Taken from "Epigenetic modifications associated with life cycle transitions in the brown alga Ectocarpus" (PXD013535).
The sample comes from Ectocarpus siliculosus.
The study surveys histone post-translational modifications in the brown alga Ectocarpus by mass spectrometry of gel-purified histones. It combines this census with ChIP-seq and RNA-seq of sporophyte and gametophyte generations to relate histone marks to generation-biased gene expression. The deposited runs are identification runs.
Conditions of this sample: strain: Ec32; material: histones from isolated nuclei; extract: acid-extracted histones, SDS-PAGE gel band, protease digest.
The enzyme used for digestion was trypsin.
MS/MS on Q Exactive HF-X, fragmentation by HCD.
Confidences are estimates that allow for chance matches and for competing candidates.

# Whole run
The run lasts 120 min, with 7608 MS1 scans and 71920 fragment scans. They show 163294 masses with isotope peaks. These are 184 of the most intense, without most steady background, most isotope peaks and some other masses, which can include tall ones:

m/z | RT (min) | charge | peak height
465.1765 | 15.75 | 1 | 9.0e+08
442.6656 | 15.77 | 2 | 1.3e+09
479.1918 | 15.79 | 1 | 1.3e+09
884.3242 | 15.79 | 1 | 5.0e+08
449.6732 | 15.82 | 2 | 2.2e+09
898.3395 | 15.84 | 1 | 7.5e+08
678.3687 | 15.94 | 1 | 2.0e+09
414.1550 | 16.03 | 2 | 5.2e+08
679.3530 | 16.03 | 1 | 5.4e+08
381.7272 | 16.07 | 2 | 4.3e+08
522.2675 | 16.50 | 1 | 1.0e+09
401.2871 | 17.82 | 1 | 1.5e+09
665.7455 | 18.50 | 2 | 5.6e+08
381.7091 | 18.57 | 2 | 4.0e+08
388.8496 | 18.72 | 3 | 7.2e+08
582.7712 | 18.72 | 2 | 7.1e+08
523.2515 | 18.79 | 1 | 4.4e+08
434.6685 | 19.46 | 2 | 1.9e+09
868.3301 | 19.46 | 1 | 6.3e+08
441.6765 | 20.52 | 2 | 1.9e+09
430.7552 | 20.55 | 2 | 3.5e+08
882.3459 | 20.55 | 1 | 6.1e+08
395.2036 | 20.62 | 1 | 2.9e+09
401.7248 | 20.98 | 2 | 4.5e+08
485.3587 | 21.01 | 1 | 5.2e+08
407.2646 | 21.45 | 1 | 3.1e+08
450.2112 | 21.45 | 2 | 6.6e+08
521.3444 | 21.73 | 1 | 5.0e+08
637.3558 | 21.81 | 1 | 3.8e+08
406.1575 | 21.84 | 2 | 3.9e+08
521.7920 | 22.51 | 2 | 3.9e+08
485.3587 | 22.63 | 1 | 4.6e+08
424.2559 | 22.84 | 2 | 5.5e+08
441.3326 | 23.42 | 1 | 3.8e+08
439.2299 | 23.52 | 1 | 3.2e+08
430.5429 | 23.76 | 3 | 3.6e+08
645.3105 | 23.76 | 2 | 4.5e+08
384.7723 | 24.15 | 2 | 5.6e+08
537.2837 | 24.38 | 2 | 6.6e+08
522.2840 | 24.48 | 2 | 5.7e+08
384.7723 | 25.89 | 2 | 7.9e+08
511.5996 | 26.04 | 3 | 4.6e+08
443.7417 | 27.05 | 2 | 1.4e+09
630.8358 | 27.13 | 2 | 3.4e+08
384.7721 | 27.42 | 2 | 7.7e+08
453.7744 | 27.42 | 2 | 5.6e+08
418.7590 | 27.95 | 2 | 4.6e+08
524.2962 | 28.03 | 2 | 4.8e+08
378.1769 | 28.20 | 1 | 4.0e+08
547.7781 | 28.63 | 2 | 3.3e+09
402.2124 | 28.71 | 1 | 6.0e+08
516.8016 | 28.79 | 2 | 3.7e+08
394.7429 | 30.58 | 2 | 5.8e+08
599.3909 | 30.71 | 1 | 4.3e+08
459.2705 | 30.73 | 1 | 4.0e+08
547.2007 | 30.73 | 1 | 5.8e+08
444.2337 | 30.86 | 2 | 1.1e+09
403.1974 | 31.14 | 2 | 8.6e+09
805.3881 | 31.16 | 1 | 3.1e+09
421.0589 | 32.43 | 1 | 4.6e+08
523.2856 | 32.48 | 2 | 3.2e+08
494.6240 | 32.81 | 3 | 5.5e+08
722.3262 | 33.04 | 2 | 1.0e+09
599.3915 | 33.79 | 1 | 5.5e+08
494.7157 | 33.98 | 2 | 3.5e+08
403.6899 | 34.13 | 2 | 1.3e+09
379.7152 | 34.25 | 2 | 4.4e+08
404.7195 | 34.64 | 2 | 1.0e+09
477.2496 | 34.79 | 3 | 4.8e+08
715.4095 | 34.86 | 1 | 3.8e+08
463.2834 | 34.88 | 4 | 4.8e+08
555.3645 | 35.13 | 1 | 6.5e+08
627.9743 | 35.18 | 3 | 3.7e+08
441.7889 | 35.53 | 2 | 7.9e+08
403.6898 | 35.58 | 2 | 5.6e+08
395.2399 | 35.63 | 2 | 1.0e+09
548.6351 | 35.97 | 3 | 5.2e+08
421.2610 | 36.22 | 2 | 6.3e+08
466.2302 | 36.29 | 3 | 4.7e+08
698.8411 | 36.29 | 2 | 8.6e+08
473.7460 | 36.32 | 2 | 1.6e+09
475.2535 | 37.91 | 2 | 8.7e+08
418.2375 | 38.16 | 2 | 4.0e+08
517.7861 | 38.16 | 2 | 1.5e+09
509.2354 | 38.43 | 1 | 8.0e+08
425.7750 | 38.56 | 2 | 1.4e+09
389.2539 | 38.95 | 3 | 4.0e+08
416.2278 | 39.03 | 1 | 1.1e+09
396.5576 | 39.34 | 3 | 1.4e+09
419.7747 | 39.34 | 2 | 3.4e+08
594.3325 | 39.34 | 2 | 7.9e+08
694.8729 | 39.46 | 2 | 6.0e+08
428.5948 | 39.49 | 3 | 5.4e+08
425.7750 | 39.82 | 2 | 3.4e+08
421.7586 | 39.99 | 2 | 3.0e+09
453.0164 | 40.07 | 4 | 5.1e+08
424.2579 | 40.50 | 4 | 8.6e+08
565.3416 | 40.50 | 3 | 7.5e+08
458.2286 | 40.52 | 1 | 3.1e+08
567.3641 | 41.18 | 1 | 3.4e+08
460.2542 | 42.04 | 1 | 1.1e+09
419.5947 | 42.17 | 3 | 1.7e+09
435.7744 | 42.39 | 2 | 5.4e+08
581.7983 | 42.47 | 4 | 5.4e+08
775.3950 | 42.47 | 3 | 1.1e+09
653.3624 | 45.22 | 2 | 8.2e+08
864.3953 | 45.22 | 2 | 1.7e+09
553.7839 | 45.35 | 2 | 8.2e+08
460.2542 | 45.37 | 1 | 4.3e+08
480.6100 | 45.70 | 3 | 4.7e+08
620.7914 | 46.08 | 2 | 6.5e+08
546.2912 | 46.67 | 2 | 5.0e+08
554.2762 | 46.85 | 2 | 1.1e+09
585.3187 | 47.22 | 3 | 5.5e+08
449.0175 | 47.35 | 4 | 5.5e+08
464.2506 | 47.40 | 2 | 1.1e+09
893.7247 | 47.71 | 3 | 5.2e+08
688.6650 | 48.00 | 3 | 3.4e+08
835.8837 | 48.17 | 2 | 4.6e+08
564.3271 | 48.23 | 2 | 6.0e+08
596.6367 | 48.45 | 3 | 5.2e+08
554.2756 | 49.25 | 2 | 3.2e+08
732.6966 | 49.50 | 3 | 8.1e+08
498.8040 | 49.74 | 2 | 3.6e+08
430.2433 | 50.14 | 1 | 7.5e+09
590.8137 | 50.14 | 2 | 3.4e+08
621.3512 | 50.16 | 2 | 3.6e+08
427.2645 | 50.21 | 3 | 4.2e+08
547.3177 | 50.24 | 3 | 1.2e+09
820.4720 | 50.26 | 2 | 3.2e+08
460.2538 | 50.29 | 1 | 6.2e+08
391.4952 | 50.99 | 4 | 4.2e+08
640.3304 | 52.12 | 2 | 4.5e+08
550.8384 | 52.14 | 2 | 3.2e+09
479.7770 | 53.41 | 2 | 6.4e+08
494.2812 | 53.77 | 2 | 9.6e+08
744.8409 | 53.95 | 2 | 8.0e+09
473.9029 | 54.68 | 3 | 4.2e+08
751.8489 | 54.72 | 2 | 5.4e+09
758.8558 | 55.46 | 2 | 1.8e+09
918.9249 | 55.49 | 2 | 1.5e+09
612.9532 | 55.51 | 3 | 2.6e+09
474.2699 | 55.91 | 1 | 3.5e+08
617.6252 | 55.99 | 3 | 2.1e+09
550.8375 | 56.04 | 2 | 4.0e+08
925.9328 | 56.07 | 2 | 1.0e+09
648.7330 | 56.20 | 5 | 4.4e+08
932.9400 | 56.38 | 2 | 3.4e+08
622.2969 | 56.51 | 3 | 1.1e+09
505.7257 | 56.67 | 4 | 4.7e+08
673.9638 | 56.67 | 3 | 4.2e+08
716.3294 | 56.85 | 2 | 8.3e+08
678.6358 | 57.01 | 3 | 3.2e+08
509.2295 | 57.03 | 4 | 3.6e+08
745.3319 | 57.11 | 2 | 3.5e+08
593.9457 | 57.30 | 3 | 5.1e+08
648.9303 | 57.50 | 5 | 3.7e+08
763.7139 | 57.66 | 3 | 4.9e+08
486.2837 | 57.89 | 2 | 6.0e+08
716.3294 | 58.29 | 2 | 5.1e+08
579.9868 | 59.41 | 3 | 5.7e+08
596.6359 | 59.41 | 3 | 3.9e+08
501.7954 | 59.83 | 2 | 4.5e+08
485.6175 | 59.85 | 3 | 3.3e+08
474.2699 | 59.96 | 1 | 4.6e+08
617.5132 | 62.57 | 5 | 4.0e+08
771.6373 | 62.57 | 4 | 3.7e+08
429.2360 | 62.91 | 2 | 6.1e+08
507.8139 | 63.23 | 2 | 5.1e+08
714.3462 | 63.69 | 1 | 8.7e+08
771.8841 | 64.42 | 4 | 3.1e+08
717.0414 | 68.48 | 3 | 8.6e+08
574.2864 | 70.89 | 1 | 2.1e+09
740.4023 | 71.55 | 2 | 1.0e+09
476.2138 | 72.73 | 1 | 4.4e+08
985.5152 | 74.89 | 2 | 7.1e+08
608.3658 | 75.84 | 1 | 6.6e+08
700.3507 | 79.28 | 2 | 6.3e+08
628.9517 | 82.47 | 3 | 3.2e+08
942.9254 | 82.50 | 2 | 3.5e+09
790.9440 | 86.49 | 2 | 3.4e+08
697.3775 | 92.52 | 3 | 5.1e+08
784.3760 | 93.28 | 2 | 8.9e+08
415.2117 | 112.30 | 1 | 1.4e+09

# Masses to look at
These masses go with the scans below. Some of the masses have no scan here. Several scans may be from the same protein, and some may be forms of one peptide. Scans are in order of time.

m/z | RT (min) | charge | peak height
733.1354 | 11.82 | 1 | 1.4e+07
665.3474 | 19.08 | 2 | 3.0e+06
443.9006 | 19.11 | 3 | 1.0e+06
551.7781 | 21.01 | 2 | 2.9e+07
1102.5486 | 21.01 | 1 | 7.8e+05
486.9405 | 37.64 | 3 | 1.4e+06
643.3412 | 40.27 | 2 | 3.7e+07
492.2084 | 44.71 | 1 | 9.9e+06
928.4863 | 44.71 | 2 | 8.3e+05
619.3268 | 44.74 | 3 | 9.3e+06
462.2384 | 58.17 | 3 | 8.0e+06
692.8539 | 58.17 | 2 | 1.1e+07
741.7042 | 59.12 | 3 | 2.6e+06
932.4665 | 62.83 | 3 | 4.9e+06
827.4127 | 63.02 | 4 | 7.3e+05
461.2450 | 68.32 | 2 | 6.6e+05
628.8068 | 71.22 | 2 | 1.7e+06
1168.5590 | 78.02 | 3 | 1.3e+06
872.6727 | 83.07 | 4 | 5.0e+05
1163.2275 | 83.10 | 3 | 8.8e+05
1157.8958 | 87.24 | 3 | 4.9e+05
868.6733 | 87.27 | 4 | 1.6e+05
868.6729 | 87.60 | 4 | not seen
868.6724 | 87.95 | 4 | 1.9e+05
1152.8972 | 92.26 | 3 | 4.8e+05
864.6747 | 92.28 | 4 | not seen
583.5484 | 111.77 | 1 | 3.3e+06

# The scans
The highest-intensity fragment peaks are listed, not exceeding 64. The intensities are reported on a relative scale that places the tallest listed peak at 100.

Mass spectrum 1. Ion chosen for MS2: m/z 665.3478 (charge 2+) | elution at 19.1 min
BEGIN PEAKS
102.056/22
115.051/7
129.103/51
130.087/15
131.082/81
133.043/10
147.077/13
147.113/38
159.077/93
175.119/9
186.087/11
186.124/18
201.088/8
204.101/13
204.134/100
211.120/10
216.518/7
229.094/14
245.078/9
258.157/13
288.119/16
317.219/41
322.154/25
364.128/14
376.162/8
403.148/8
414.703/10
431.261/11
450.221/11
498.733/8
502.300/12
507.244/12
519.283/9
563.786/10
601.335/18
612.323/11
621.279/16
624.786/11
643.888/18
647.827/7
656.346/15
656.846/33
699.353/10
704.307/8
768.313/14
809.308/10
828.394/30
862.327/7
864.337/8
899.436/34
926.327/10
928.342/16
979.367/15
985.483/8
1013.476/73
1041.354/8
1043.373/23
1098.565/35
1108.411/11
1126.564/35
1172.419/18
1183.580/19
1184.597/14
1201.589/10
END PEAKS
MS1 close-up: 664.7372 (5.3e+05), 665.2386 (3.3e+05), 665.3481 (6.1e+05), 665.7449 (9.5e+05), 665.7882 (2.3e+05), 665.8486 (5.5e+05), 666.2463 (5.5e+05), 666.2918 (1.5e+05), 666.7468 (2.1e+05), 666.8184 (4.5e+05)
Putative peptide: ARAQANSEANLGK
Probability: 0.99
Annotation: 204.134 -> y2; 1013.476 -> b10; 129.103 -> y1-H2O; 317.219 -> y3; 147.113 -> y1; 1126.564 -> b11; 1098.565 -> a11; 899.436 -> b9; 828.394 -> b8; 102.056 -> imm. E; 1183.580 -> b12; 186.124 -> y2-H2O; 288.119 -> int(SEA); 656.346 -> p-H2O^2; 130.087 -> y1-NH3; 507.244 -> b10^2; 502.300 -> y5; 431.261 -> y4; 186.087 -> int(AN); 450.221 -> b9^2; 612.323 -> b6; 414.703 -> b8^2; 699.353 -> b7; 211.120 -> b2-NH3; 563.786 -> b11^2; 201.088 -> int(EA); 498.733 -> b10-NH3^2; 985.483 -> a10

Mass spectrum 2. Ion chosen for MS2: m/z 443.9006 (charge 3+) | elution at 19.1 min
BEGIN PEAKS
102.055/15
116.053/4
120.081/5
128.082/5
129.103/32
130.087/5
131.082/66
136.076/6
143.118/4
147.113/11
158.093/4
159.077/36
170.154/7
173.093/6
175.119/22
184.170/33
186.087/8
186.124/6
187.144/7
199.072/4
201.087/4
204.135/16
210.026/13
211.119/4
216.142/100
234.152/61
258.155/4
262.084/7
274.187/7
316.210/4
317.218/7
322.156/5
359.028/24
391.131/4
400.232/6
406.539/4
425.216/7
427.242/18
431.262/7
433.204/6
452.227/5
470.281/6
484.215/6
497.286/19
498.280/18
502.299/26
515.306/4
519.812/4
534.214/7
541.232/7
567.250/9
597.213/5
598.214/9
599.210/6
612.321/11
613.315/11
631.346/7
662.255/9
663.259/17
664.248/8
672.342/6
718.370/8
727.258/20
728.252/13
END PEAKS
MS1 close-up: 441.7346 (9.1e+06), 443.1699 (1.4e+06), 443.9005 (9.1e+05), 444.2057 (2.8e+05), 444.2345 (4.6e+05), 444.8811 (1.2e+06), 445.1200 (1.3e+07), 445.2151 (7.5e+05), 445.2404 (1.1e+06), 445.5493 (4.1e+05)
Same neutral mass as scan 1, in a different charge state and at about the same time. Recurring here: scan 1's b6, y1, y2, y3, y4 and y5.
Putative peptide: ARAQANSEANLGK
Probability: 0.99
Annotation: 129.103 -> y1-H2O; 502.299 -> y5; 498.280 -> b5; 427.242 -> b4; 204.135 -> y2; 102.055 -> imm. E; 147.113 -> y1; 612.321 -> b6; 718.370 -> y7; 317.218 -> y3; 631.346 -> y6; 431.262 -> y4; 186.124 -> y2-H2O; 470.281 -> a5; 130.087 -> y1-NH3; 452.227 -> y9^2; 211.119 -> b2-NH3

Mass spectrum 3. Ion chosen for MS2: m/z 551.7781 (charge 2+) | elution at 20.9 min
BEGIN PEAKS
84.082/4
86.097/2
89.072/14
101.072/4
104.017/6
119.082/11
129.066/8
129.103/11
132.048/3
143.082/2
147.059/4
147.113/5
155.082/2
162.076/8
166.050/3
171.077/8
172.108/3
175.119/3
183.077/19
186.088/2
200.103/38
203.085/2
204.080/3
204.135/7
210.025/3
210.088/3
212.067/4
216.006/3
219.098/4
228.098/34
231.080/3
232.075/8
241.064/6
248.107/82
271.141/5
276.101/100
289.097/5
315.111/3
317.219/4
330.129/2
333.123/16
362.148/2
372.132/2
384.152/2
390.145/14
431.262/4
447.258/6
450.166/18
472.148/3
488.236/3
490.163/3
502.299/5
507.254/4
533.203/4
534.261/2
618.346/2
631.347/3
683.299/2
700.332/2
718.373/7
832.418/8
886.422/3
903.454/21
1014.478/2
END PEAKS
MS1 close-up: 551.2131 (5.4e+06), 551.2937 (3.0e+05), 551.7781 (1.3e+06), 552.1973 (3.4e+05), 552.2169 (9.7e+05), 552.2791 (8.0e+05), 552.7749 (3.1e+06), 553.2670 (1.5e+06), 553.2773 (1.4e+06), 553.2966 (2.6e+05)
Against scan 2, the neutral mass is about 227.14 Da lighter. The peaks in common include that scan's y1, y2, y3, y4, y5, y6 and y7. Moved by the same mass: that scan's b4 to 200.103 (b2 here), b5 to 271.141 (b3 here).
Putative peptide: AQANSEANLGK
Probability: 0.99
Annotation: 200.103 -> b2; 903.454 -> y9; 183.077 -> b2-NH3; 129.103 -> y1-H2O; 832.418 -> y8; 718.373 -> y7; 204.135 -> y2; 502.299 -> y5; 147.113 -> y1; 271.141 -> b3; 317.219 -> y3; 431.262 -> y4; 84.082 -> imm. K-NH3; 507.254 -> y10-H2O^2; 101.072 -> imm. Q; 631.347 -> y6; 172.108 -> a2; 886.422 -> y9-NH3; 1014.478 -> y10-NH3; 86.097 -> imm. L/I

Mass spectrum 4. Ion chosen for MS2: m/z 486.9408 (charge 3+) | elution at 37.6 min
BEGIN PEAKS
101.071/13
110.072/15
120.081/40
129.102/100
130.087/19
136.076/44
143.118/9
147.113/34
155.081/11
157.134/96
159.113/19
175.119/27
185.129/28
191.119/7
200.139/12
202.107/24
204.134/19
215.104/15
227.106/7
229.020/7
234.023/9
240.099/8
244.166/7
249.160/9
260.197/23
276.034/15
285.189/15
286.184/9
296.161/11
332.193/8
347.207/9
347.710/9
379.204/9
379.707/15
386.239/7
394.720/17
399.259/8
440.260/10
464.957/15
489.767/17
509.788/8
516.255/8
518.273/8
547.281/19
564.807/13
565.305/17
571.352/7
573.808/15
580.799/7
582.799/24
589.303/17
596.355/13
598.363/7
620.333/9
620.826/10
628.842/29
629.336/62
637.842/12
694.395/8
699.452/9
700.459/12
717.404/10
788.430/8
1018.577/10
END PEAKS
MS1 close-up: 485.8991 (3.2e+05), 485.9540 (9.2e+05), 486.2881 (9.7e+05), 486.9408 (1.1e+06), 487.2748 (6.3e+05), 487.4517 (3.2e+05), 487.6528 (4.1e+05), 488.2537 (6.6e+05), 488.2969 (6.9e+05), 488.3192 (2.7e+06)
Putative peptide: ALQQSTLKAWQGK
Probability: 0.99
Annotation: 129.102 -> y1-H2O; 157.134 -> a2; 147.113 -> y1; 628.842 -> y11-H2O^2; 185.129 -> b2; 204.134 -> y2; 130.087 -> y1-NH3; 589.303 -> y5; 565.305 -> y10-NH3^2; 285.189 -> a3; 564.807 -> y10-H2O^2; 101.071 -> imm. Q; 637.842 -> y11^2; 296.161 -> b3-NH3; 1018.577 -> y9; 717.404 -> y6; 518.273 -> y4; 332.193 -> y3; 694.395 -> y12^2; 509.788 -> y9^2

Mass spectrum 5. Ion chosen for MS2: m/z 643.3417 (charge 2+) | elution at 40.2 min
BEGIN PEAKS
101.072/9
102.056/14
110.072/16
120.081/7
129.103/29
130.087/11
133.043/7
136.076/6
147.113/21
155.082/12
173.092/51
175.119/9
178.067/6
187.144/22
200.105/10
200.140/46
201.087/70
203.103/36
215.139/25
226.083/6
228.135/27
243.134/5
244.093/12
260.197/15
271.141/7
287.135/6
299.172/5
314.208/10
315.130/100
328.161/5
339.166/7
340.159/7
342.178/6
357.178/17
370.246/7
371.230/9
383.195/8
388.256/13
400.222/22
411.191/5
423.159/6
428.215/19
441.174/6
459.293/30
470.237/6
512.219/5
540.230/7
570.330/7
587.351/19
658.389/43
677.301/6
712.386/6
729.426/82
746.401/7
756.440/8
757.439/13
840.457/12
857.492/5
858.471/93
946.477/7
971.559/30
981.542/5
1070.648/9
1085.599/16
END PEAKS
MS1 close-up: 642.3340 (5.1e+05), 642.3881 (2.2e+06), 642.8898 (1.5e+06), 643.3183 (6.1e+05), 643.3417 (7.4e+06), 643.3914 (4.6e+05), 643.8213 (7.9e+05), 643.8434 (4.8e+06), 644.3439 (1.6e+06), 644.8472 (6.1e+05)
Putative peptide: AENLEAAQAQLK
Probability: 0.99
Annotation: 315.130 -> b3; 858.471 -> y8; 729.426 -> y7; 201.087 -> b2; 173.092 -> a2; 200.140 -> int(NL-CO); 658.389 -> y6; 459.293 -> y4; 971.559 -> y9; 129.103 -> y1-H2O; 228.135 -> int(NL); 215.139 -> int(LE-CO); 400.222 -> a4; 147.113 -> y1; 587.351 -> y5; 428.215 -> b4; 357.178 -> int(ENL); 1085.599 -> y10; 260.197 -> y2; 102.056 -> imm. E; 388.256 -> y3; 840.457 -> y8-H2O; 244.093 -> int(EN); 130.087 -> y1-NH3; 200.105 -> int(AQ); 371.230 -> y3-NH3; 101.072 -> imm. Q; 540.230 -> b5-NH3; 570.330 -> y5-NH3; 271.141 -> int(AAQ); 339.166 -> int(ENL-H2O); 370.246 -> y3-H2O; 226.083 -> int(EN-H2O); 342.178 -> int(AAQA); 287.135 -> a3; 243.134 -> int(LE); 411.191 -> b4-NH3; 328.161 -> int(QAQ)

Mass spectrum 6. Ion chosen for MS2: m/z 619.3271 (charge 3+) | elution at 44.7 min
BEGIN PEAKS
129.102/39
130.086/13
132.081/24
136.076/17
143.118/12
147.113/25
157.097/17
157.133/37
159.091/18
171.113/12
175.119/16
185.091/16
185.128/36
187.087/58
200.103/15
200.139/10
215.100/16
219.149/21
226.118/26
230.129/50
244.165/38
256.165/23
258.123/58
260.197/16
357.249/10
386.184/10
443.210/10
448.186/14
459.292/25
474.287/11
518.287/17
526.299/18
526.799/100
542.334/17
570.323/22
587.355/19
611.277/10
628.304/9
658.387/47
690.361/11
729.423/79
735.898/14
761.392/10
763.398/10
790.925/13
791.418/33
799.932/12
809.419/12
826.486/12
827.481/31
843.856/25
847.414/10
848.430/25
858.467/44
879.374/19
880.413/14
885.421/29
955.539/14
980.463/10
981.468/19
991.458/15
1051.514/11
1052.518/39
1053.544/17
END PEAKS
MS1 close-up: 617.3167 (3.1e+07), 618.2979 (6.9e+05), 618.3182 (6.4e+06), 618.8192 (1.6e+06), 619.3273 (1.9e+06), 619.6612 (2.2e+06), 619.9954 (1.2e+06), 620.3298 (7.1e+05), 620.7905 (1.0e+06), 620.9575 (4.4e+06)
Relative to scan 5, this peptide measures about 570.29 Da heavier. The peaks in common include that scan's y1, y2, y4, y5, y6, y7 and y8. Shifted by that mass: that scan's b3 to 885.421 (b8 here).
Putative peptide: AWQGKAENLEAAQAQLK
Probability: 0.99
Annotation: 729.423 -> y7; 258.123 -> b2; 230.129 -> a2; 658.387 -> y6; 858.467 -> y8; 129.102 -> y1-H2O; 791.418 -> y15-NH3^2; 885.421 -> b8; 459.292 -> y4; 147.113 -> y1; 570.323 -> y5-NH3; 587.355 -> y5; 159.091 -> imm. W; 260.197 -> y2; 735.898 -> y14^2; 790.925 -> y15-H2O^2; 130.086 -> y1-NH3; 799.932 -> y15^2; 386.184 -> b3

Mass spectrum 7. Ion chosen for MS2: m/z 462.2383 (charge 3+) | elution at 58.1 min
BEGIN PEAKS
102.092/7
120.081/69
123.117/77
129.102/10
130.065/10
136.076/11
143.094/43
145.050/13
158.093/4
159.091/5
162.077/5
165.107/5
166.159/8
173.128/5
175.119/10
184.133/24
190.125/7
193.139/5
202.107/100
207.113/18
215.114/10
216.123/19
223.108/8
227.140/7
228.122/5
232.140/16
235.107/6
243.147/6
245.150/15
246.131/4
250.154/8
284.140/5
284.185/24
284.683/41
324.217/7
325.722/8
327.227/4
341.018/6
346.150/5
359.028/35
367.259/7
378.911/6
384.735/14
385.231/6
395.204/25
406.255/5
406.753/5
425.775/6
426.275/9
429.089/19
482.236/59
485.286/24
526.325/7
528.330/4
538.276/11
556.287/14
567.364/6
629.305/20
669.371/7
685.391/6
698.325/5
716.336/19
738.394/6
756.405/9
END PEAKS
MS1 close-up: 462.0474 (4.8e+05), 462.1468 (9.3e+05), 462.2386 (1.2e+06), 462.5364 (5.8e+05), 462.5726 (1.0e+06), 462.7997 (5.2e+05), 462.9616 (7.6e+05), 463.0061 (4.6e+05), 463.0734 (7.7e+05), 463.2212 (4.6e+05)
Putative peptide: KGPWSLSFSYGR
Probability: 0.99
Annotation: 120.081 -> imm. F; 482.236 -> y4; 395.204 -> y3; 629.305 -> y5; 716.336 -> y6; 232.140 -> y2; 556.287 -> b5; 136.076 -> imm. Y; 538.276 -> b5-H2O; 175.119 -> y1; 215.114 -> y2-NH3; 756.405 -> b7; 669.371 -> b6; 738.394 -> b7-H2O; 698.325 -> y6-H2O; 159.091 -> imm. W; 158.093 -> y1-NH3

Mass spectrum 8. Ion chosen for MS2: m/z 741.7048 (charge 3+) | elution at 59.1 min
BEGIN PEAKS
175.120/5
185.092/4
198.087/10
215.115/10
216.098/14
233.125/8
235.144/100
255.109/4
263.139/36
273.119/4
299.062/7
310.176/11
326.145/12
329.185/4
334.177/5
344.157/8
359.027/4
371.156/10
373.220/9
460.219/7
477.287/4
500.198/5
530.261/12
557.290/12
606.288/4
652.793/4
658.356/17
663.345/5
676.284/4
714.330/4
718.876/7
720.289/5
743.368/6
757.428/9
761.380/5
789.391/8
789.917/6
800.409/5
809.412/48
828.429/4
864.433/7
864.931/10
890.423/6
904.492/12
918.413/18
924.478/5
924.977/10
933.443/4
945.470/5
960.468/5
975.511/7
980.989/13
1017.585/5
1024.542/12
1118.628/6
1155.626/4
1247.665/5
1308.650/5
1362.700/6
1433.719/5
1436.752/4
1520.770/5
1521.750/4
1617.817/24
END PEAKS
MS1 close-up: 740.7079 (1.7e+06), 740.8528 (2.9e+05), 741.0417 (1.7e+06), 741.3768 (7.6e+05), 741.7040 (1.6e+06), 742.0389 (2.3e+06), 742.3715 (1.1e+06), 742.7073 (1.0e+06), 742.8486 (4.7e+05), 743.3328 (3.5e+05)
Putative peptide: YVAGSQPSADETLFVKGYKY
Probability: 0.99
Annotation: 235.144 -> a2; 809.412 -> y14^2; 263.139 -> b2; 1617.817 -> y14; 658.356 -> y5; 216.098 -> int(SQ); 980.989 -> y18^2; 904.492 -> y7; 530.261 -> y4; 310.176 -> y2; 864.931 -> y15-NH3^2; 371.156 -> int(PSAD); 198.087 -> int(SQ-H2O); 757.428 -> y6; 344.157 -> int(AGSQ); 460.219 -> b5-H2O; 864.433 -> y15-H2O^2; 1362.700 -> y11; 1118.628 -> y9; 334.177 -> b3; 1247.665 -> y10; 1017.585 -> y8; 1433.719 -> y12; 1520.770 -> y13; 800.409 -> y14-H2O^2; 500.198 -> int(PSADE); 945.470 -> y17^2; 273.119 -> int(GSQ); 255.109 -> int(GSQ-H2O); 185.092 -> int(PS); 606.288 -> b6

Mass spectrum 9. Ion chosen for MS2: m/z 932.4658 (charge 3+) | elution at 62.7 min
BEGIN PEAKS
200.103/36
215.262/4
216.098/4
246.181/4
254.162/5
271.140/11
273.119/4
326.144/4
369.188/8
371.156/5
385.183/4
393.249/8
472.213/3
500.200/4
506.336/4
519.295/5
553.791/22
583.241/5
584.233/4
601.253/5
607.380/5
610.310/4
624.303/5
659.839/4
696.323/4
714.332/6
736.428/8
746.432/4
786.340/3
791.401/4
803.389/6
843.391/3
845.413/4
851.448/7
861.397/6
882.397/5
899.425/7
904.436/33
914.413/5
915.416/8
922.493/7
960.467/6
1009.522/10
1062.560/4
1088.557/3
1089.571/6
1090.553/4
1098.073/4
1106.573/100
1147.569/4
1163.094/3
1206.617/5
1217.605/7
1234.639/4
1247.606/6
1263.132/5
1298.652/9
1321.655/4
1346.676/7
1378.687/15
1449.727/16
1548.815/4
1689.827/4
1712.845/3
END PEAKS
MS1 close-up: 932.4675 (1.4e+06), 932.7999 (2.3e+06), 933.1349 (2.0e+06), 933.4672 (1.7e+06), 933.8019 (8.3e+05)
Putative peptide: AQANSEANLGKYVAGSQPSADETLFVK
Probability: 0.99
Annotation: 1106.573 -> y10; 200.103 -> b2; 553.791 -> y10^2; 1449.727 -> y14; 1378.687 -> y13; 271.140 -> b3; 1009.522 -> y9; 1298.652 -> y25^2; 393.249 -> y3; 736.428 -> y6; 922.493 -> y8; 1346.676 -> b13; 1217.605 -> y11-NH3; 899.425 -> b9; 851.448 -> y7; 1247.606 -> b12; 1089.571 -> y21-NH3^2; 882.397 -> b9-NH3; 583.241 -> b6-H2O; 601.253 -> b6; 371.156 -> int(PSAD); 1263.132 -> y24^2; 624.303 -> b12^2; 607.380 -> y5; 246.181 -> y2; 1321.655 -> y12; 1098.073 -> y21^2; 216.098 -> int(SQ); 584.233 -> b6-NH3; 273.119 -> int(ANS); 500.200 -> int(PSADE); 845.413 -> b17^2; 1234.639 -> y11; 385.183 -> b4; 1062.560 -> y20^2; 1689.827 -> b17; 506.336 -> y4; 472.213 -> b5; 1088.557 -> y10-H2O; 786.340 -> b8

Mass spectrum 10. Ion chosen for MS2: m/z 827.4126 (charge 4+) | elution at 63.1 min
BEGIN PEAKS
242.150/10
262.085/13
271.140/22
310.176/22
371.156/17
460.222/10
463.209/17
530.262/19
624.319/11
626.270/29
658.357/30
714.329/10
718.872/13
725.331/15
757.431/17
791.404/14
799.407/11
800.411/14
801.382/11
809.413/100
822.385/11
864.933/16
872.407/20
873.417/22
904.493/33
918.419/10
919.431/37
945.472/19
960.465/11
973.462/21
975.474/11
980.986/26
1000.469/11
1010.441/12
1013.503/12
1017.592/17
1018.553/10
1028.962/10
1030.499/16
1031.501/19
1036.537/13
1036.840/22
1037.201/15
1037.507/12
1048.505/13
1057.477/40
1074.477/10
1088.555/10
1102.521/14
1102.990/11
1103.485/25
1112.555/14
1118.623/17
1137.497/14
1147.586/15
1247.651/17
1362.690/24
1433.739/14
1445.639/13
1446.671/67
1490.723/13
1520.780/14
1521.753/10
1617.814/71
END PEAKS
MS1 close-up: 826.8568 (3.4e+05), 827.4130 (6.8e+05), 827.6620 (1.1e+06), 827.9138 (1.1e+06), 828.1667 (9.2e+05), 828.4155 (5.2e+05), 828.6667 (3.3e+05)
Against scan 9, the neutral mass is about 511.25 Da heavier. Recurring here: scan 9's b3. Shifted by that mass: that scan's y2 to 757.431 (y6 here), y3 to 904.493 (y7 here), y4 to 1017.592 (y8 here), y5 to 1118.623 (y9 here), y6 to 1247.651 (y10 here).
Putative peptide: AQANSEANLGKYVAGSQPSADETLFVKGYKY
Probability: 0.99
Annotation: 809.413 -> y14^2; 1617.814 -> y14; 904.493 -> y7; 658.357 -> y5; 980.986 -> y18^2; 1362.690 -> y11; 271.140 -> b3; 310.176 -> y2; 530.262 -> y4; 945.472 -> y17^2; 1118.623 -> y9; 1017.592 -> y8; 1247.651 -> y10; 371.156 -> int(PSAD); 757.431 -> y6; 864.933 -> y15-NH3^2; 1030.499 -> b21^2; 1433.739 -> y12; 1520.780 -> y13; 800.411 -> y14-H2O^2; 1490.723 -> b29-NH3^2

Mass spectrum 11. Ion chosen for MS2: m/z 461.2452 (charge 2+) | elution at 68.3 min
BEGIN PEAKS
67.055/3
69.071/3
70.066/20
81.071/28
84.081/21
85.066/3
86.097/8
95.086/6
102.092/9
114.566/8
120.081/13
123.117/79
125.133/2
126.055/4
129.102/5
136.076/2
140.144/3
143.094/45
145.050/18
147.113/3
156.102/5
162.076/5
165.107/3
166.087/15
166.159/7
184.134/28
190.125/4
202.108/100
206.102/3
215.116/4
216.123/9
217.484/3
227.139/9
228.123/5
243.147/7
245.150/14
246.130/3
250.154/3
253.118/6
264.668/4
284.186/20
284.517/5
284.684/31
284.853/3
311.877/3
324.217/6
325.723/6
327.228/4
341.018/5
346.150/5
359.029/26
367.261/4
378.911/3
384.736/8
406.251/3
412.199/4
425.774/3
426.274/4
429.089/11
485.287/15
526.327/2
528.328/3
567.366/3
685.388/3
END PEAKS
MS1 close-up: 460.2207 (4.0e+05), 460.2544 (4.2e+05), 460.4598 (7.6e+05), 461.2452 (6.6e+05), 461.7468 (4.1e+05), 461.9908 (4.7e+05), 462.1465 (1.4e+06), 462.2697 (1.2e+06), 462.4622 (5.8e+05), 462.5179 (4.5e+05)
Putative peptide: no reliable match

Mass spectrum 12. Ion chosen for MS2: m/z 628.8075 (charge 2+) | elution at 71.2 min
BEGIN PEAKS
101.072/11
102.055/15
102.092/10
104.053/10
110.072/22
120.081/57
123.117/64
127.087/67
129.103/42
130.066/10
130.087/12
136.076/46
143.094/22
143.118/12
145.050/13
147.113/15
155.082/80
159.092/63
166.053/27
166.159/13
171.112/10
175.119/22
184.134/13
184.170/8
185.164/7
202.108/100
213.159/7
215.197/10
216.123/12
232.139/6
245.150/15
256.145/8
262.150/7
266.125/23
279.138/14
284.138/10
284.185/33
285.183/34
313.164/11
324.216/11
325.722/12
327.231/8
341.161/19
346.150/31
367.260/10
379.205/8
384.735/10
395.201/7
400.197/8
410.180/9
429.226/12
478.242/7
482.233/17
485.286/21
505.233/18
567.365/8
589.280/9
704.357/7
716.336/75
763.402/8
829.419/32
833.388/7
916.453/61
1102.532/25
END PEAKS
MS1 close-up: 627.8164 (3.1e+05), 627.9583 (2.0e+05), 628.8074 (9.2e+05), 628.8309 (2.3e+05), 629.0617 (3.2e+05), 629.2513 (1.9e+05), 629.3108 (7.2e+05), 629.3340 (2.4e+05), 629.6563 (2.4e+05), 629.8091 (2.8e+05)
Relative to scan 7, the neutral mass is about 128.09 Da lighter. The peaks in common include that scan's y1, y2, y3, y4 and y6.
Putative peptide: GPWSLSFSYGR
Probability: 0.99
Annotation: 155.082 -> b2; 716.336 -> y6; 127.087 -> a2; 159.092 -> imm. W; 916.453 -> y8; 120.081 -> imm. F; 136.076 -> imm. Y; 829.419 -> y7; 1102.532 -> y9; 175.119 -> y1; 341.161 -> b3; 482.233 -> y4; 313.164 -> a3; 284.138 -> int(PW); 410.180 -> b4-H2O; 256.145 -> int(PW-CO); 395.201 -> y3; 232.139 -> y2

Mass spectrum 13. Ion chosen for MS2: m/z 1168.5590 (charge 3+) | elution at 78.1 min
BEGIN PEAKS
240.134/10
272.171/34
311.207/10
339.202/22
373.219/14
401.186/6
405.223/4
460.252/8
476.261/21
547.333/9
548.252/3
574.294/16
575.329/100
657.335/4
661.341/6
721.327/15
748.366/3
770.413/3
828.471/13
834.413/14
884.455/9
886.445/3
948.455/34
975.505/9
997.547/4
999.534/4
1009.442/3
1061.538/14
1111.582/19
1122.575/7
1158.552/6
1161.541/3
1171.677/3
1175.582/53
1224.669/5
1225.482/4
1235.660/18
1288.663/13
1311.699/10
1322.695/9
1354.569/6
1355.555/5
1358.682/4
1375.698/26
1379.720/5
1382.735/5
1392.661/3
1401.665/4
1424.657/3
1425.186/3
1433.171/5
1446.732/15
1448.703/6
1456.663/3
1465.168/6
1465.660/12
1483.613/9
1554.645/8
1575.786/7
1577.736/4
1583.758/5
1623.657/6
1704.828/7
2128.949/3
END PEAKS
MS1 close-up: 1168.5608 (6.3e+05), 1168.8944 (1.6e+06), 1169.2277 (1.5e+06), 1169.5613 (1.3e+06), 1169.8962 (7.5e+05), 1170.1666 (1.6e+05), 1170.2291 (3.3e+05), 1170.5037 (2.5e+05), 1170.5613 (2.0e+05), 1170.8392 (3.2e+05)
Putative peptide: HVPAAVPGVM(+31.99)FLSGGMSEEEASINLNLM(+15.99)NSTPR
Probability: 0.55
Could also be: HVPAAVPGVMFLSGGM(+31.99)SEEEASINLNLM(+15.99)NSTPR (0.30)
The fragments leave the site open.
Annotation (top candidate): 575.329 -> b6; 1175.582 -> y10; 948.455 -> y8; 272.171 -> y2; 1375.698 -> y12; 339.202 -> int(VPAA); 476.261 -> b5; 1111.582 -> y10-CH4SO; 574.294 -> y5; 1446.732 -> y13; 721.327 -> y6; 1061.538 -> y9; 373.219 -> y3; 834.413 -> y7; 1288.663 -> y11; 828.471 -> b9; 1465.660 -> y27^2 isotope; 1311.699 -> y12-CH4SO; 240.134 -> int(PAA); 547.333 -> a6; 884.455 -> y8-CH4SO; 460.252 -> y4; 1575.786 -> y14; 1704.828 -> y15; 1158.552 -> y10-NH3; 1465.168 -> y27^2; 1433.171 -> y27-CH4SO^2; 1224.669 -> y11-CH4SO; 1382.735 -> y13-CH4SO; 1583.758 -> b16; 997.547 -> y9-CH4SO; 1358.682 -> y12-NH3; 405.223 -> b4; 2128.949 -> b21; 770.413 -> y7-CH4SO

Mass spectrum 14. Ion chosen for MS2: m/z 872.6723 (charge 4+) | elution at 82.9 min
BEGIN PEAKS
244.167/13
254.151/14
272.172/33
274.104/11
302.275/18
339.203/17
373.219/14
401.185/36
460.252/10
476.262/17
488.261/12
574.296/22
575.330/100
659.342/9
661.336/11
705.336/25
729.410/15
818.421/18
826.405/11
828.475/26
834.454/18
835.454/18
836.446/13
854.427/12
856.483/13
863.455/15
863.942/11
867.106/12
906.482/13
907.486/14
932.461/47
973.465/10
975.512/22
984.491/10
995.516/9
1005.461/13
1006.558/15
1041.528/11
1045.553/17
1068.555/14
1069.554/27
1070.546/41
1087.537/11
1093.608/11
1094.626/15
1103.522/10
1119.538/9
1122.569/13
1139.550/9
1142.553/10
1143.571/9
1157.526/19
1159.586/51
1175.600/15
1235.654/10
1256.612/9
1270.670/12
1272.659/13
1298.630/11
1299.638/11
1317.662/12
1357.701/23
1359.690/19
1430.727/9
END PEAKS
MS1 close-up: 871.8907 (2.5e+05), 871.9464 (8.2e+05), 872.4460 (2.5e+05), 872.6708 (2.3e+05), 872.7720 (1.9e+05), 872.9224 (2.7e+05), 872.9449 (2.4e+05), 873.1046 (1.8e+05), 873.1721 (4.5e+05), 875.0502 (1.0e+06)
Putative peptide: HVPAAVPGVM(+15.99)FLSGGM(+15.99)SEEEASINLNLMNSTPR
Probability: 0.99
Annotation: 575.330 -> b6; 1159.586 -> y10; 932.461 -> y8; 401.185 -> int(PGVM(+15.99)); 272.172 -> y2; 828.475 -> b9; 705.336 -> y6; 975.512 -> b10; 574.296 -> y5; 1359.690 -> y12; 818.421 -> y7; 1045.553 -> y9; 339.203 -> int(VPAA); 476.262 -> b5; 729.410 -> b8; 373.219 -> y3; 254.151 -> int(VPG); 1122.569 -> b11; 1272.659 -> y11; 488.261 -> b10^2; 661.336 -> int(PGVM(+15.99)FL); 460.252 -> y4; 1142.553 -> y10-NH3; 1235.654 -> b12; 1430.727 -> y13

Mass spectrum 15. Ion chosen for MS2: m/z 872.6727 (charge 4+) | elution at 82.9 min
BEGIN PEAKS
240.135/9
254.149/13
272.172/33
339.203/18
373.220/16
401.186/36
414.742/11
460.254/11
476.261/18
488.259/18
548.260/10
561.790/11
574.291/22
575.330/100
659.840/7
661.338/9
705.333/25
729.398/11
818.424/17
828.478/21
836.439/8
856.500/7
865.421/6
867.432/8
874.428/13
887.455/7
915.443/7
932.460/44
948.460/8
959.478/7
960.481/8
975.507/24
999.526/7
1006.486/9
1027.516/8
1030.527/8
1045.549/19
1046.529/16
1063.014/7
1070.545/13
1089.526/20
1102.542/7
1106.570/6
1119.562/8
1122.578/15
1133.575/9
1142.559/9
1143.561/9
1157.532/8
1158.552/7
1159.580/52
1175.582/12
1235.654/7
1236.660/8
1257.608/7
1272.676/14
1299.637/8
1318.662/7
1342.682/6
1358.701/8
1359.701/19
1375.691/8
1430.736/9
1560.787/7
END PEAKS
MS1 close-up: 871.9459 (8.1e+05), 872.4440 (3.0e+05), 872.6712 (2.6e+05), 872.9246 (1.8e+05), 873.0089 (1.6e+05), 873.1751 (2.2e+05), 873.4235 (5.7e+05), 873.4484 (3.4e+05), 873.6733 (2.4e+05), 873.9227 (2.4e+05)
Same precursor as scan 14 and at about the same time. The peaks in common include scan 14's y6, y7, y8, y9, y10, y11, y12 and y13.
Putative peptide: HVPAAVPGVM(+15.99)FLSGGM(+15.99)SEEEASINLNLMNSTPR
Probability: 0.99
Annotation: 575.330 -> b6; 1159.580 -> y10; 932.460 -> y8; 401.186 -> int(PGVM(+15.99)); 272.172 -> y2; 705.333 -> y6; 975.507 -> b10; 574.291 -> y5; 828.478 -> b9; 1045.549 -> y9; 1359.701 -> y12; 488.259 -> b10^2; 476.261 -> b5; 339.203 -> int(VPAA); 818.424 -> y7; 373.220 -> y3; 1122.578 -> b11; 1272.676 -> y11; 254.149 -> int(VPG); 414.742 -> b9^2; 460.254 -> y4; 561.790 -> b11^2; 729.398 -> b8; 240.135 -> int(PAA); 1143.561 -> y10-NH3 isotope; 1430.736 -> y13; 661.338 -> int(PGVM(+15.99)FL); 1142.559 -> y10-NH3; 1027.516 -> y9-H2O; 1236.660 -> b12 isotope; 915.443 -> y8-NH3; 1235.654 -> b12; 1342.682 -> y12-NH3

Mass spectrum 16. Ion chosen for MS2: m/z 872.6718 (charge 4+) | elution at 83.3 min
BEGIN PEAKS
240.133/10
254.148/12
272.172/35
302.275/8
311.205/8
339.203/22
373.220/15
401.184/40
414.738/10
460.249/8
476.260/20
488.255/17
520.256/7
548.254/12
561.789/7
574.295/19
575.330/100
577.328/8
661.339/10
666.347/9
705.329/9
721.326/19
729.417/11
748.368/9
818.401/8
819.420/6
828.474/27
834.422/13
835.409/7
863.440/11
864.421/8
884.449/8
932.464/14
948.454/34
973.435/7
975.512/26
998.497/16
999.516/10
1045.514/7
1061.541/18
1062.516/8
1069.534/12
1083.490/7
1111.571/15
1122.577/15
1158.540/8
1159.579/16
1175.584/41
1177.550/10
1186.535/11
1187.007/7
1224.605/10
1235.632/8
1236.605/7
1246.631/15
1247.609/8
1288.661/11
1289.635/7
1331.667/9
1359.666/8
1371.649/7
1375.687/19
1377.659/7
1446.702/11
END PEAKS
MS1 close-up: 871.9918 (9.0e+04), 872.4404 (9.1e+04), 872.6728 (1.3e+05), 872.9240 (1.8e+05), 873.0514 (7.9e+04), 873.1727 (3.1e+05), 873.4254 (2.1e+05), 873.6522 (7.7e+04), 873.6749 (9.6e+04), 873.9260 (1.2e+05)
The same precursor as scan 14 and at about the same time. A modification may sit on another residue here, which would move the fragments between the two sites. Shared peaks include that scan's b9, b10, b10^2, b11, y2, y3, y4 and y5.
Putative peptide: HVPAAVPGVM(+15.99)FLSGGMSEEEASINLNLM(+15.99)NSTPR
Probability: 0.99
Annotation: 575.330 -> b6; 1175.584 -> y10; 401.184 -> int(PGVM(+15.99)); 272.172 -> y2; 948.454 -> y8; 828.474 -> b9; 975.512 -> b10; 339.203 -> int(VPAA); 476.260 -> b5; 574.295 -> y5; 721.326 -> y6; 1375.687 -> y12; 1061.541 -> y9; 488.255 -> b10^2; 1122.577 -> b11; 373.220 -> y3; 834.422 -> y7; 254.148 -> int(VPG); 548.254 -> int(PGVM(+15.99)F); 729.417 -> b8; 1288.661 -> y11; 661.339 -> int(PGVM(+15.99)FL); 414.738 -> b9^2; 240.133 -> int(PAA); 1158.540 -> y10-NH3; 460.249 -> y4; 1371.649 -> y25-NH3^2; 1083.490 -> y20^2; 561.789 -> b11^2

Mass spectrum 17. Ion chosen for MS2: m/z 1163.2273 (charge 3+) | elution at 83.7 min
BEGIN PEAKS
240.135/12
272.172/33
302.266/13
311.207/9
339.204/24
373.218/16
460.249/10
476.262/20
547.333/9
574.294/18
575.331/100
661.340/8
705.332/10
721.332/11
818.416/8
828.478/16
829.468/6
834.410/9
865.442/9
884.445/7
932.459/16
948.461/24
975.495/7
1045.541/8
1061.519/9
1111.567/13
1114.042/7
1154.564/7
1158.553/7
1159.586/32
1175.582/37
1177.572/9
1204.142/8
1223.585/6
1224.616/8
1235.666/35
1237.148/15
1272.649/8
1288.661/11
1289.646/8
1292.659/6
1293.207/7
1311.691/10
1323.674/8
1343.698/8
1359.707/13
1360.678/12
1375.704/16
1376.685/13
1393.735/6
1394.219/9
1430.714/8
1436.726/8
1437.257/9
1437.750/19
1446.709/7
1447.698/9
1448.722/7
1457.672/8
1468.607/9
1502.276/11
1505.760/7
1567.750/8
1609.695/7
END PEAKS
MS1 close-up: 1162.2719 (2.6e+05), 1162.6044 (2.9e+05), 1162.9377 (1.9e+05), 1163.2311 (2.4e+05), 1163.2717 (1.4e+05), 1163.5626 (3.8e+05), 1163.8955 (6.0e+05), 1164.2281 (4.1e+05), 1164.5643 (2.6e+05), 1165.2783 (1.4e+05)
Same neutral mass as scan 14, in a different charge state. A modification may sit on another residue here, which would move the fragments between the two sites. The peaks in common include scan 14's b6, b9, b10, b12, y2, y3, y4 and y5.
Putative peptide: HVPAAVPGVM(+15.99)FLSGGMSEEEASINLNLM(+15.99)NSTPR
Probability: 0.70
Could also be: HVPAAVPGVM(+15.99)FLSGGM(+15.99)SEEEASINLNLMNSTPR (0.25)
The fragments leave the site open.
Annotation (top candidate): 575.331 -> b6; 1175.582 -> y10; 1235.666 -> b12; 272.172 -> y2; 948.461 -> y8; 339.204 -> int(VPAA); 476.262 -> b5; 574.294 -> y5; 373.218 -> y3; 1375.704 -> y12; 828.478 -> b9; 240.135 -> int(PAA); 721.332 -> y6; 1288.661 -> y11; 1311.691 -> y12-CH4SO; 460.249 -> y4; 547.333 -> a6; 834.410 -> y7; 1457.672 -> b28^2; 1436.726 -> b15; 661.340 -> int(PGVM(+15.99)FL); 1567.750 -> b16; 1446.709 -> y13; 975.495 -> b10; 1158.553 -> y10-NH3

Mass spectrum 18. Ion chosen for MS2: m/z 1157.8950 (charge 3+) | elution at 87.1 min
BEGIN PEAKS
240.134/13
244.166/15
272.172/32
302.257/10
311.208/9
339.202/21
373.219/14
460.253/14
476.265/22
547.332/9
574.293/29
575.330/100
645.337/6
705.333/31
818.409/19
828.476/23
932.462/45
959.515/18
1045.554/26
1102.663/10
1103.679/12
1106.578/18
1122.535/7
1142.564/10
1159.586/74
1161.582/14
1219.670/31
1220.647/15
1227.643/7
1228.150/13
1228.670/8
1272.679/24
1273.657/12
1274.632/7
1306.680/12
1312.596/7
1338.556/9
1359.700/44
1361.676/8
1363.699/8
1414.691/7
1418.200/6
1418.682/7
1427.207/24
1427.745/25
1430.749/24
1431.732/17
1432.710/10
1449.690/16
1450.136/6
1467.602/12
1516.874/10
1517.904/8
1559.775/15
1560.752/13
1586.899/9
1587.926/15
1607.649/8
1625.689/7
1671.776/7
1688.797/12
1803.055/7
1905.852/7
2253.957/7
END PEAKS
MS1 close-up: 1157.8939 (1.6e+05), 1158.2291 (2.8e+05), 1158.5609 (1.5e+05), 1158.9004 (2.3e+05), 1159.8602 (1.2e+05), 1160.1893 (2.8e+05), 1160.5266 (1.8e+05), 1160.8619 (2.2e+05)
Against scan 16, this peptide measures about 15.99 Da lighter. Recurring here: that scan's b5, b6, b9, y2, y3, y4 and y5. Moved by the same mass: that scan's b10 to 959.515, b11 to 1106.578, y6 to 705.333, y7 to 818.409, y8 to 932.462.
Putative peptide: HVPAAVPGVMFLSGGM(+15.99)SEEEASINLNLMNSTPR
Probability: 0.99
Annotation: 575.330 -> b6; 1159.586 -> y10; 932.462 -> y8; 1359.700 -> y12; 272.172 -> y2; 1219.670 -> b12; 705.333 -> y6; 574.293 -> y5; 1045.554 -> y9; 1430.749 -> y13; 1272.679 -> y11; 828.476 -> b9; 476.265 -> b5; 339.202 -> int(VPAA); 818.409 -> y7; 1106.578 -> b11; 959.515 -> b10; 1449.690 -> b28^2; 1559.775 -> y14; 373.219 -> y3; 460.253 -> y4; 240.134 -> int(PAA); 1560.752 -> y30-H2O^2; 1306.680 -> b13; 1688.797 -> y15; 1142.564 -> y10-NH3; 547.332 -> a6; 1363.699 -> b14; 1671.776 -> y15-NH3

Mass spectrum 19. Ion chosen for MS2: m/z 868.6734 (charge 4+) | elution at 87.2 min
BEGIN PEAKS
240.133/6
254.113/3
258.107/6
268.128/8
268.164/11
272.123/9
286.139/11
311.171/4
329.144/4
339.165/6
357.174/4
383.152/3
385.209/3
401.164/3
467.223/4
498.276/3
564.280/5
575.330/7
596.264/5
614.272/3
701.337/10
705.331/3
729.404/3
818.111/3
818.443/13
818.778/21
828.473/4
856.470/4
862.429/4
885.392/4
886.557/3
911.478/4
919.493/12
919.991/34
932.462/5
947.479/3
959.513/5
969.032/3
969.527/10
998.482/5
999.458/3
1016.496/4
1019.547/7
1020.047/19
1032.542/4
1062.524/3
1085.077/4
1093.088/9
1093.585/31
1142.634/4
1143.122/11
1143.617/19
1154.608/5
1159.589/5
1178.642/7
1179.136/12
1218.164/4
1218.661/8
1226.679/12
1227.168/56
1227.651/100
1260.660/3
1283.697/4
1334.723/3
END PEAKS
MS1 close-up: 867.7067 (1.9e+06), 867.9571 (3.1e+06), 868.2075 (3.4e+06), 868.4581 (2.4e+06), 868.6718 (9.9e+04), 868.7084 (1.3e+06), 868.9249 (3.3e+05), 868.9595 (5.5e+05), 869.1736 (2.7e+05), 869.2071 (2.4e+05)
The same neutral mass as scan 18, in a different charge state and at about the same time. Shared peaks include scan 18's b6, b9, b10, y6, y8 and y10.
Putative peptide: HVPAAVPGVMFLSGGM(+15.99)SEEEASINLNLMNSTPR
Probability: 0.55
Annotation: 575.330 -> b6; 932.462 -> y8; 1159.589 -> y10; 959.513 -> b10; 828.473 -> b9; 705.331 -> y6; 729.404 -> b8
Apparently also in the isolation window: EGVAQESTTLPAVFTVPIRPDVVNFVHTNMAK/4 at m/z 867.71, with 286.139 -> b3; 357.174 -> b4; 564.280 -> y5; 701.337 -> y6; 947.479 -> y8; 1016.496 -> b10

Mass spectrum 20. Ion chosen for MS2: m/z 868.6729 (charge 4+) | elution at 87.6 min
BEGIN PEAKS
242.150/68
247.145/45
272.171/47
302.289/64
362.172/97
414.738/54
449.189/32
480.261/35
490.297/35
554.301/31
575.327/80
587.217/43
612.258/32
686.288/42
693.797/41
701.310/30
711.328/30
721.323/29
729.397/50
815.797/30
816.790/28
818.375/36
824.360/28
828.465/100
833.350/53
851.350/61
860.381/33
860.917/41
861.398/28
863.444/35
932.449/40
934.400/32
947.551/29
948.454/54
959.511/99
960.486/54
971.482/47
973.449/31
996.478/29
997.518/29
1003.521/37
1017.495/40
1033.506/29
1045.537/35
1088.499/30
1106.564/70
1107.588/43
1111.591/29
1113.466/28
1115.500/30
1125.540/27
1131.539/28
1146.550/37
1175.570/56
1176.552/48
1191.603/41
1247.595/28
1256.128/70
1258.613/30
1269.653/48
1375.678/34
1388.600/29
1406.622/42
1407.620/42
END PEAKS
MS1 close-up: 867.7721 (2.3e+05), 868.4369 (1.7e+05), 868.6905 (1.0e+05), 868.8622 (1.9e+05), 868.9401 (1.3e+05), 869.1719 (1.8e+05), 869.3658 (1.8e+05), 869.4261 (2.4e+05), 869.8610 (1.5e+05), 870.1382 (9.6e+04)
The same neutral mass as scan 18, in a different charge state. A modification may sit on another residue here, which would move the fragments between the two sites. Shared peaks include that scan's b6, b9, b10, b11 and y2.
Putative peptide: HVPAAVPGVMFLSGGMSEEEASINLNLM(+15.99)NSTPR
Probability: 0.90
Annotation: 828.465 -> b9; 959.511 -> b10; 575.327 -> b6; 1106.564 -> b11; 242.150 -> int(AAV); 1175.570 -> y10; 948.454 -> y8; 414.738 -> b9^2; 729.397 -> b8; 272.171 -> y2; 480.261 -> b10^2; 1375.678 -> y12; 721.323 -> y6

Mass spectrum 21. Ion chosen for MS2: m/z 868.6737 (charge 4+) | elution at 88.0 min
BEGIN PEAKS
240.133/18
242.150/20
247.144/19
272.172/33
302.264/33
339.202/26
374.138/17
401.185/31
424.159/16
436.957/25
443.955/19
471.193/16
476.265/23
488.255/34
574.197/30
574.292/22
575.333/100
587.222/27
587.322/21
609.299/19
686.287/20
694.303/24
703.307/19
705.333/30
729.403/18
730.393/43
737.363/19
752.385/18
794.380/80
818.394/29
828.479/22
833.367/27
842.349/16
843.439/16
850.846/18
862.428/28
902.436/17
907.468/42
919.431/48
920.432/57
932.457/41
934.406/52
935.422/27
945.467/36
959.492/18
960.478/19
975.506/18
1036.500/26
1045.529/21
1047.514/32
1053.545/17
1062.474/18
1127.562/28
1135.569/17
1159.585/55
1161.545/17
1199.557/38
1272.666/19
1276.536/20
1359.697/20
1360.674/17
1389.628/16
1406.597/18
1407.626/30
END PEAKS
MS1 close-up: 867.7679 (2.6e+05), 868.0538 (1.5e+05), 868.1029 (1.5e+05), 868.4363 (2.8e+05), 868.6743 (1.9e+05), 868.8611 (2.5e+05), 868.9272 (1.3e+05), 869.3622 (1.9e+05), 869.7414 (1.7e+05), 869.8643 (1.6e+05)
Same neutral mass as scan 18, at another charge. A modification may sit on another residue here, which would move the fragments between the two sites. The peaks in common include scan 18's b9, y2, y5, y6, y8, y10, y11 and y12.
Putative peptide: HVPAAVPGVM(+15.99)FLSGGMSEEEASINLNLMNSTPR
Probability: 0.90
Annotation: 575.333 -> b6; 1159.585 -> y10; 932.457 -> y8; 488.255 -> b10^2; 272.172 -> y2; 401.185 -> int(PGVM(+15.99)); 705.333 -> y6; 339.202 -> int(VPAA); 476.265 -> b5; 574.292 -> y5; 828.479 -> b9; 1045.529 -> y9; 242.150 -> int(AAV); 1359.697 -> y12; 1272.666 -> y11; 240.133 -> int(PAA); 975.506 -> b10; 729.403 -> b8
Apparently also in the isolation window: FVAC(+57.02)GGLDNLC(+57.02)SIYELGQSTVM(+15.99)R/3 at m/z 869.41, with 247.144 -> b2; 609.299 -> y5; 737.363 -> y6; 794.380 -> y7; 907.468 -> y8; 934.406 -> b9; 1036.500 -> y9

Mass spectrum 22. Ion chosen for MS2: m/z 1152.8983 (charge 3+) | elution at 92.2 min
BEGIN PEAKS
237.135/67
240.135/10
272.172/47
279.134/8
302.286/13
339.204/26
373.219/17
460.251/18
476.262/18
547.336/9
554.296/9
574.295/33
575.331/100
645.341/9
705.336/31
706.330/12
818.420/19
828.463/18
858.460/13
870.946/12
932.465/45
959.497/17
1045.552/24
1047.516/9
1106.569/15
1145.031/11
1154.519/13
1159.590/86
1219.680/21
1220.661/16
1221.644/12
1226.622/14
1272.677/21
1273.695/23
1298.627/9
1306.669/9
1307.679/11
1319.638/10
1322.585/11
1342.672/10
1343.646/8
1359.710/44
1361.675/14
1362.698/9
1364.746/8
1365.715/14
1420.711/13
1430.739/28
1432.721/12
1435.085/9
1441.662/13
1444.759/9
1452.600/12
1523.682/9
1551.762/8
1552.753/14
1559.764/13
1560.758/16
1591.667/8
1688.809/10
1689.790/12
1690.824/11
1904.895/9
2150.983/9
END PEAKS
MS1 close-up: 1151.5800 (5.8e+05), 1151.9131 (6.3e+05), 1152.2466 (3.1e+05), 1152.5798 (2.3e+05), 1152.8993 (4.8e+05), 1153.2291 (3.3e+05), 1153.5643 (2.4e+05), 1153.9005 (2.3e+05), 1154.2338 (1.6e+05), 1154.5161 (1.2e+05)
Putative peptide: HVPAAVPGVMFLSGGMSEEEASINLNLMNSTPR via the M+1 peak
Probability: 0.99
Annotation: 575.331 -> b6; 1159.590 -> y10; 237.135 -> b2; 272.172 -> y2; 932.465 -> y8; 1359.710 -> y12; 574.295 -> y5; 705.336 -> y6; 1430.739 -> y13; 339.204 -> int(VPAA); 1045.552 -> y9; 1219.680 -> b12; 1272.677 -> y11; 818.420 -> y7; 460.251 -> y4; 476.262 -> b5; 828.463 -> b9; 373.219 -> y3; 1560.758 -> y14 isotope; 1106.569 -> b11; 1552.753 -> y30-H2O^2; 1559.764 -> y14; 1319.638 -> b26^2; 1688.809 -> y15; 240.135 -> int(PAA); 1342.672 -> y12-NH3; 645.341 -> int(PGVMFL); 547.336 -> a6; 1904.895 -> y17; 279.134 -> y5-NH3^2; 1551.762 -> b16

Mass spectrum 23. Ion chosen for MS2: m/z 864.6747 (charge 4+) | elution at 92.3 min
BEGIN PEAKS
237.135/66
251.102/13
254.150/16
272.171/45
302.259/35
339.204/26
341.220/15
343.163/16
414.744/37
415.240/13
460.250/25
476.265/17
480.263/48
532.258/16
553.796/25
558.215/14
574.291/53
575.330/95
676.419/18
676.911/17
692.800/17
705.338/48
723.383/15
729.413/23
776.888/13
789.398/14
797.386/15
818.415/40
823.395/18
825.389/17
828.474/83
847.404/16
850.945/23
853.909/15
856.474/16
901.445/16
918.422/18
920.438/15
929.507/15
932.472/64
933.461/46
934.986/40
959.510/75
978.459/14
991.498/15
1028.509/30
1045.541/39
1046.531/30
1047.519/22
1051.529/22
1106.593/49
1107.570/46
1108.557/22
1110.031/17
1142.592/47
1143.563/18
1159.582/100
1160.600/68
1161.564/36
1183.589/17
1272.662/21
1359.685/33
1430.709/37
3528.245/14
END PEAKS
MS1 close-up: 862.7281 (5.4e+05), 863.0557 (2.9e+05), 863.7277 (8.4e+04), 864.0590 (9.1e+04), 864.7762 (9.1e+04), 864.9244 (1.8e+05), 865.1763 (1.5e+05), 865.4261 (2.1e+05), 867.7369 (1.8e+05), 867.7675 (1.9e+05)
Against scan 20, the neutral mass is about 15.99 Da lighter. Shared peaks include scan 20's b6, b8, b9, b9^2, b10, b10^2 and y2. Moved by the same mass: scan 20's y6 to 705.338, y8 to 932.472, y10 to 1159.582, y12 to 1359.685.
Putative peptide: HVPAAVPGVMFLSGGMSEEEASINLNLMNSTPR
Probability: 0.99
Annotation: 1159.582 -> y10; 575.330 -> b6; 828.474 -> b9; 959.510 -> b10; 237.135 -> b2; 932.472 -> y8; 574.291 -> y5; 1106.593 -> b11; 705.338 -> y6; 480.263 -> b10^2; 272.171 -> y2; 818.415 -> y7; 1045.541 -> y9; 414.744 -> b9^2; 1359.685 -> y12; 1028.509 -> y9-NH3; 339.204 -> int(VPAA); 460.250 -> y4; 553.796 -> b11^2; 729.413 -> b8; 1272.662 -> y11; 476.265 -> b5; 254.150 -> int(VPG); 532.258 -> int(PGVMF); 341.220 -> int(INL)

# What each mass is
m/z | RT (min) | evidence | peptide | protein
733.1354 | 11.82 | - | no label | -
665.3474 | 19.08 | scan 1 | ARAQANSEANLGK | FBA1
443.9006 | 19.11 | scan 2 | ARAQANSEANLGK | FBA1
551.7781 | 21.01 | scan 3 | AQANSEANLGK | FBA1
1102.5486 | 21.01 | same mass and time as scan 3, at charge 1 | AQANSEANLGK | FBA1
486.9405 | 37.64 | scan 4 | ALQQSTLKAWQGK | FBA1
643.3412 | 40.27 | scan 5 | AENLEAAQAQLK | FBA1
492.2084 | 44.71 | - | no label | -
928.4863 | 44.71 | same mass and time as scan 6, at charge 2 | AWQGKAENLEAAQAQLK | FBA1
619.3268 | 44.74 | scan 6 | AWQGKAENLEAAQAQLK | FBA1
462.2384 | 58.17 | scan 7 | KGPWSLSFSYGR | FBA1
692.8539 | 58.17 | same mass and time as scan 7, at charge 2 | KGPWSLSFSYGR | FBA1
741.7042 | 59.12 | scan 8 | YVAGSQPSADETLFVKGYKY | FBA1
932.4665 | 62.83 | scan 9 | AQANSEANLGKYVAGSQPSADETLFVK | FBA1
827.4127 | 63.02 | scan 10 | AQANSEANLGKYVAGSQPSADETLFVKGYKY | FBA1
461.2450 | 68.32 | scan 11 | no label | -
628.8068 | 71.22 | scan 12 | GPWSLSFSYGR | FBA1
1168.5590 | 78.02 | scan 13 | HVPAAVPGVM(+31.99)FLSGGMSEEEASINLNLM(+15.99)NSTPR (site uncertain) | FBA1
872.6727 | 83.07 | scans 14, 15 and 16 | HVPAAVPGVM(+15.99)FLSGGM(+15.99)SEEEASINLNLMNSTPR | FBA1
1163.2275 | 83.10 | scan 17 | HVPAAVPGVM(+15.99)FLSGGMSEEEASINLNLM(+15.99)NSTPR (site uncertain) | FBA1
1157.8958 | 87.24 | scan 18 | HVPAAVPGVMFLSGGM(+15.99)SEEEASINLNLMNSTPR | FBA1
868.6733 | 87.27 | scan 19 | HVPAAVPGVMFLSGGM(+15.99)SEEEASINLNLMNSTPR (uncertain) | FBA1, if the peptide is right
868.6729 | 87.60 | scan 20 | HVPAAVPGVMFLSGGMSEEEASINLNLM(+15.99)NSTPR | FBA1
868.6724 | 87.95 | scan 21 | HVPAAVPGVM(+15.99)FLSGGMSEEEASINLNLMNSTPR | FBA1
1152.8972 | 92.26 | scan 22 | HVPAAVPGVMFLSGGMSEEEASINLNLMNSTPR via the M+1 peak | FBA1
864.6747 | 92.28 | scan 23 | HVPAAVPGVMFLSGGMSEEEASINLNLMNSTPR | FBA1
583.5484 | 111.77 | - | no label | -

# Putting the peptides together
- Scans 1, 2, 3, 4, 5, 6, 7, 8, 9, 10, 12, 13, 14, 15, 16, 17, 18, 20, 21, 22 and 23: 11 peptides of Fructose-bisphosphate aldolase (FBA1, D7FNZ9). These scans cover residues 295-397 of its 397 residues. Scan 19 may belong here too.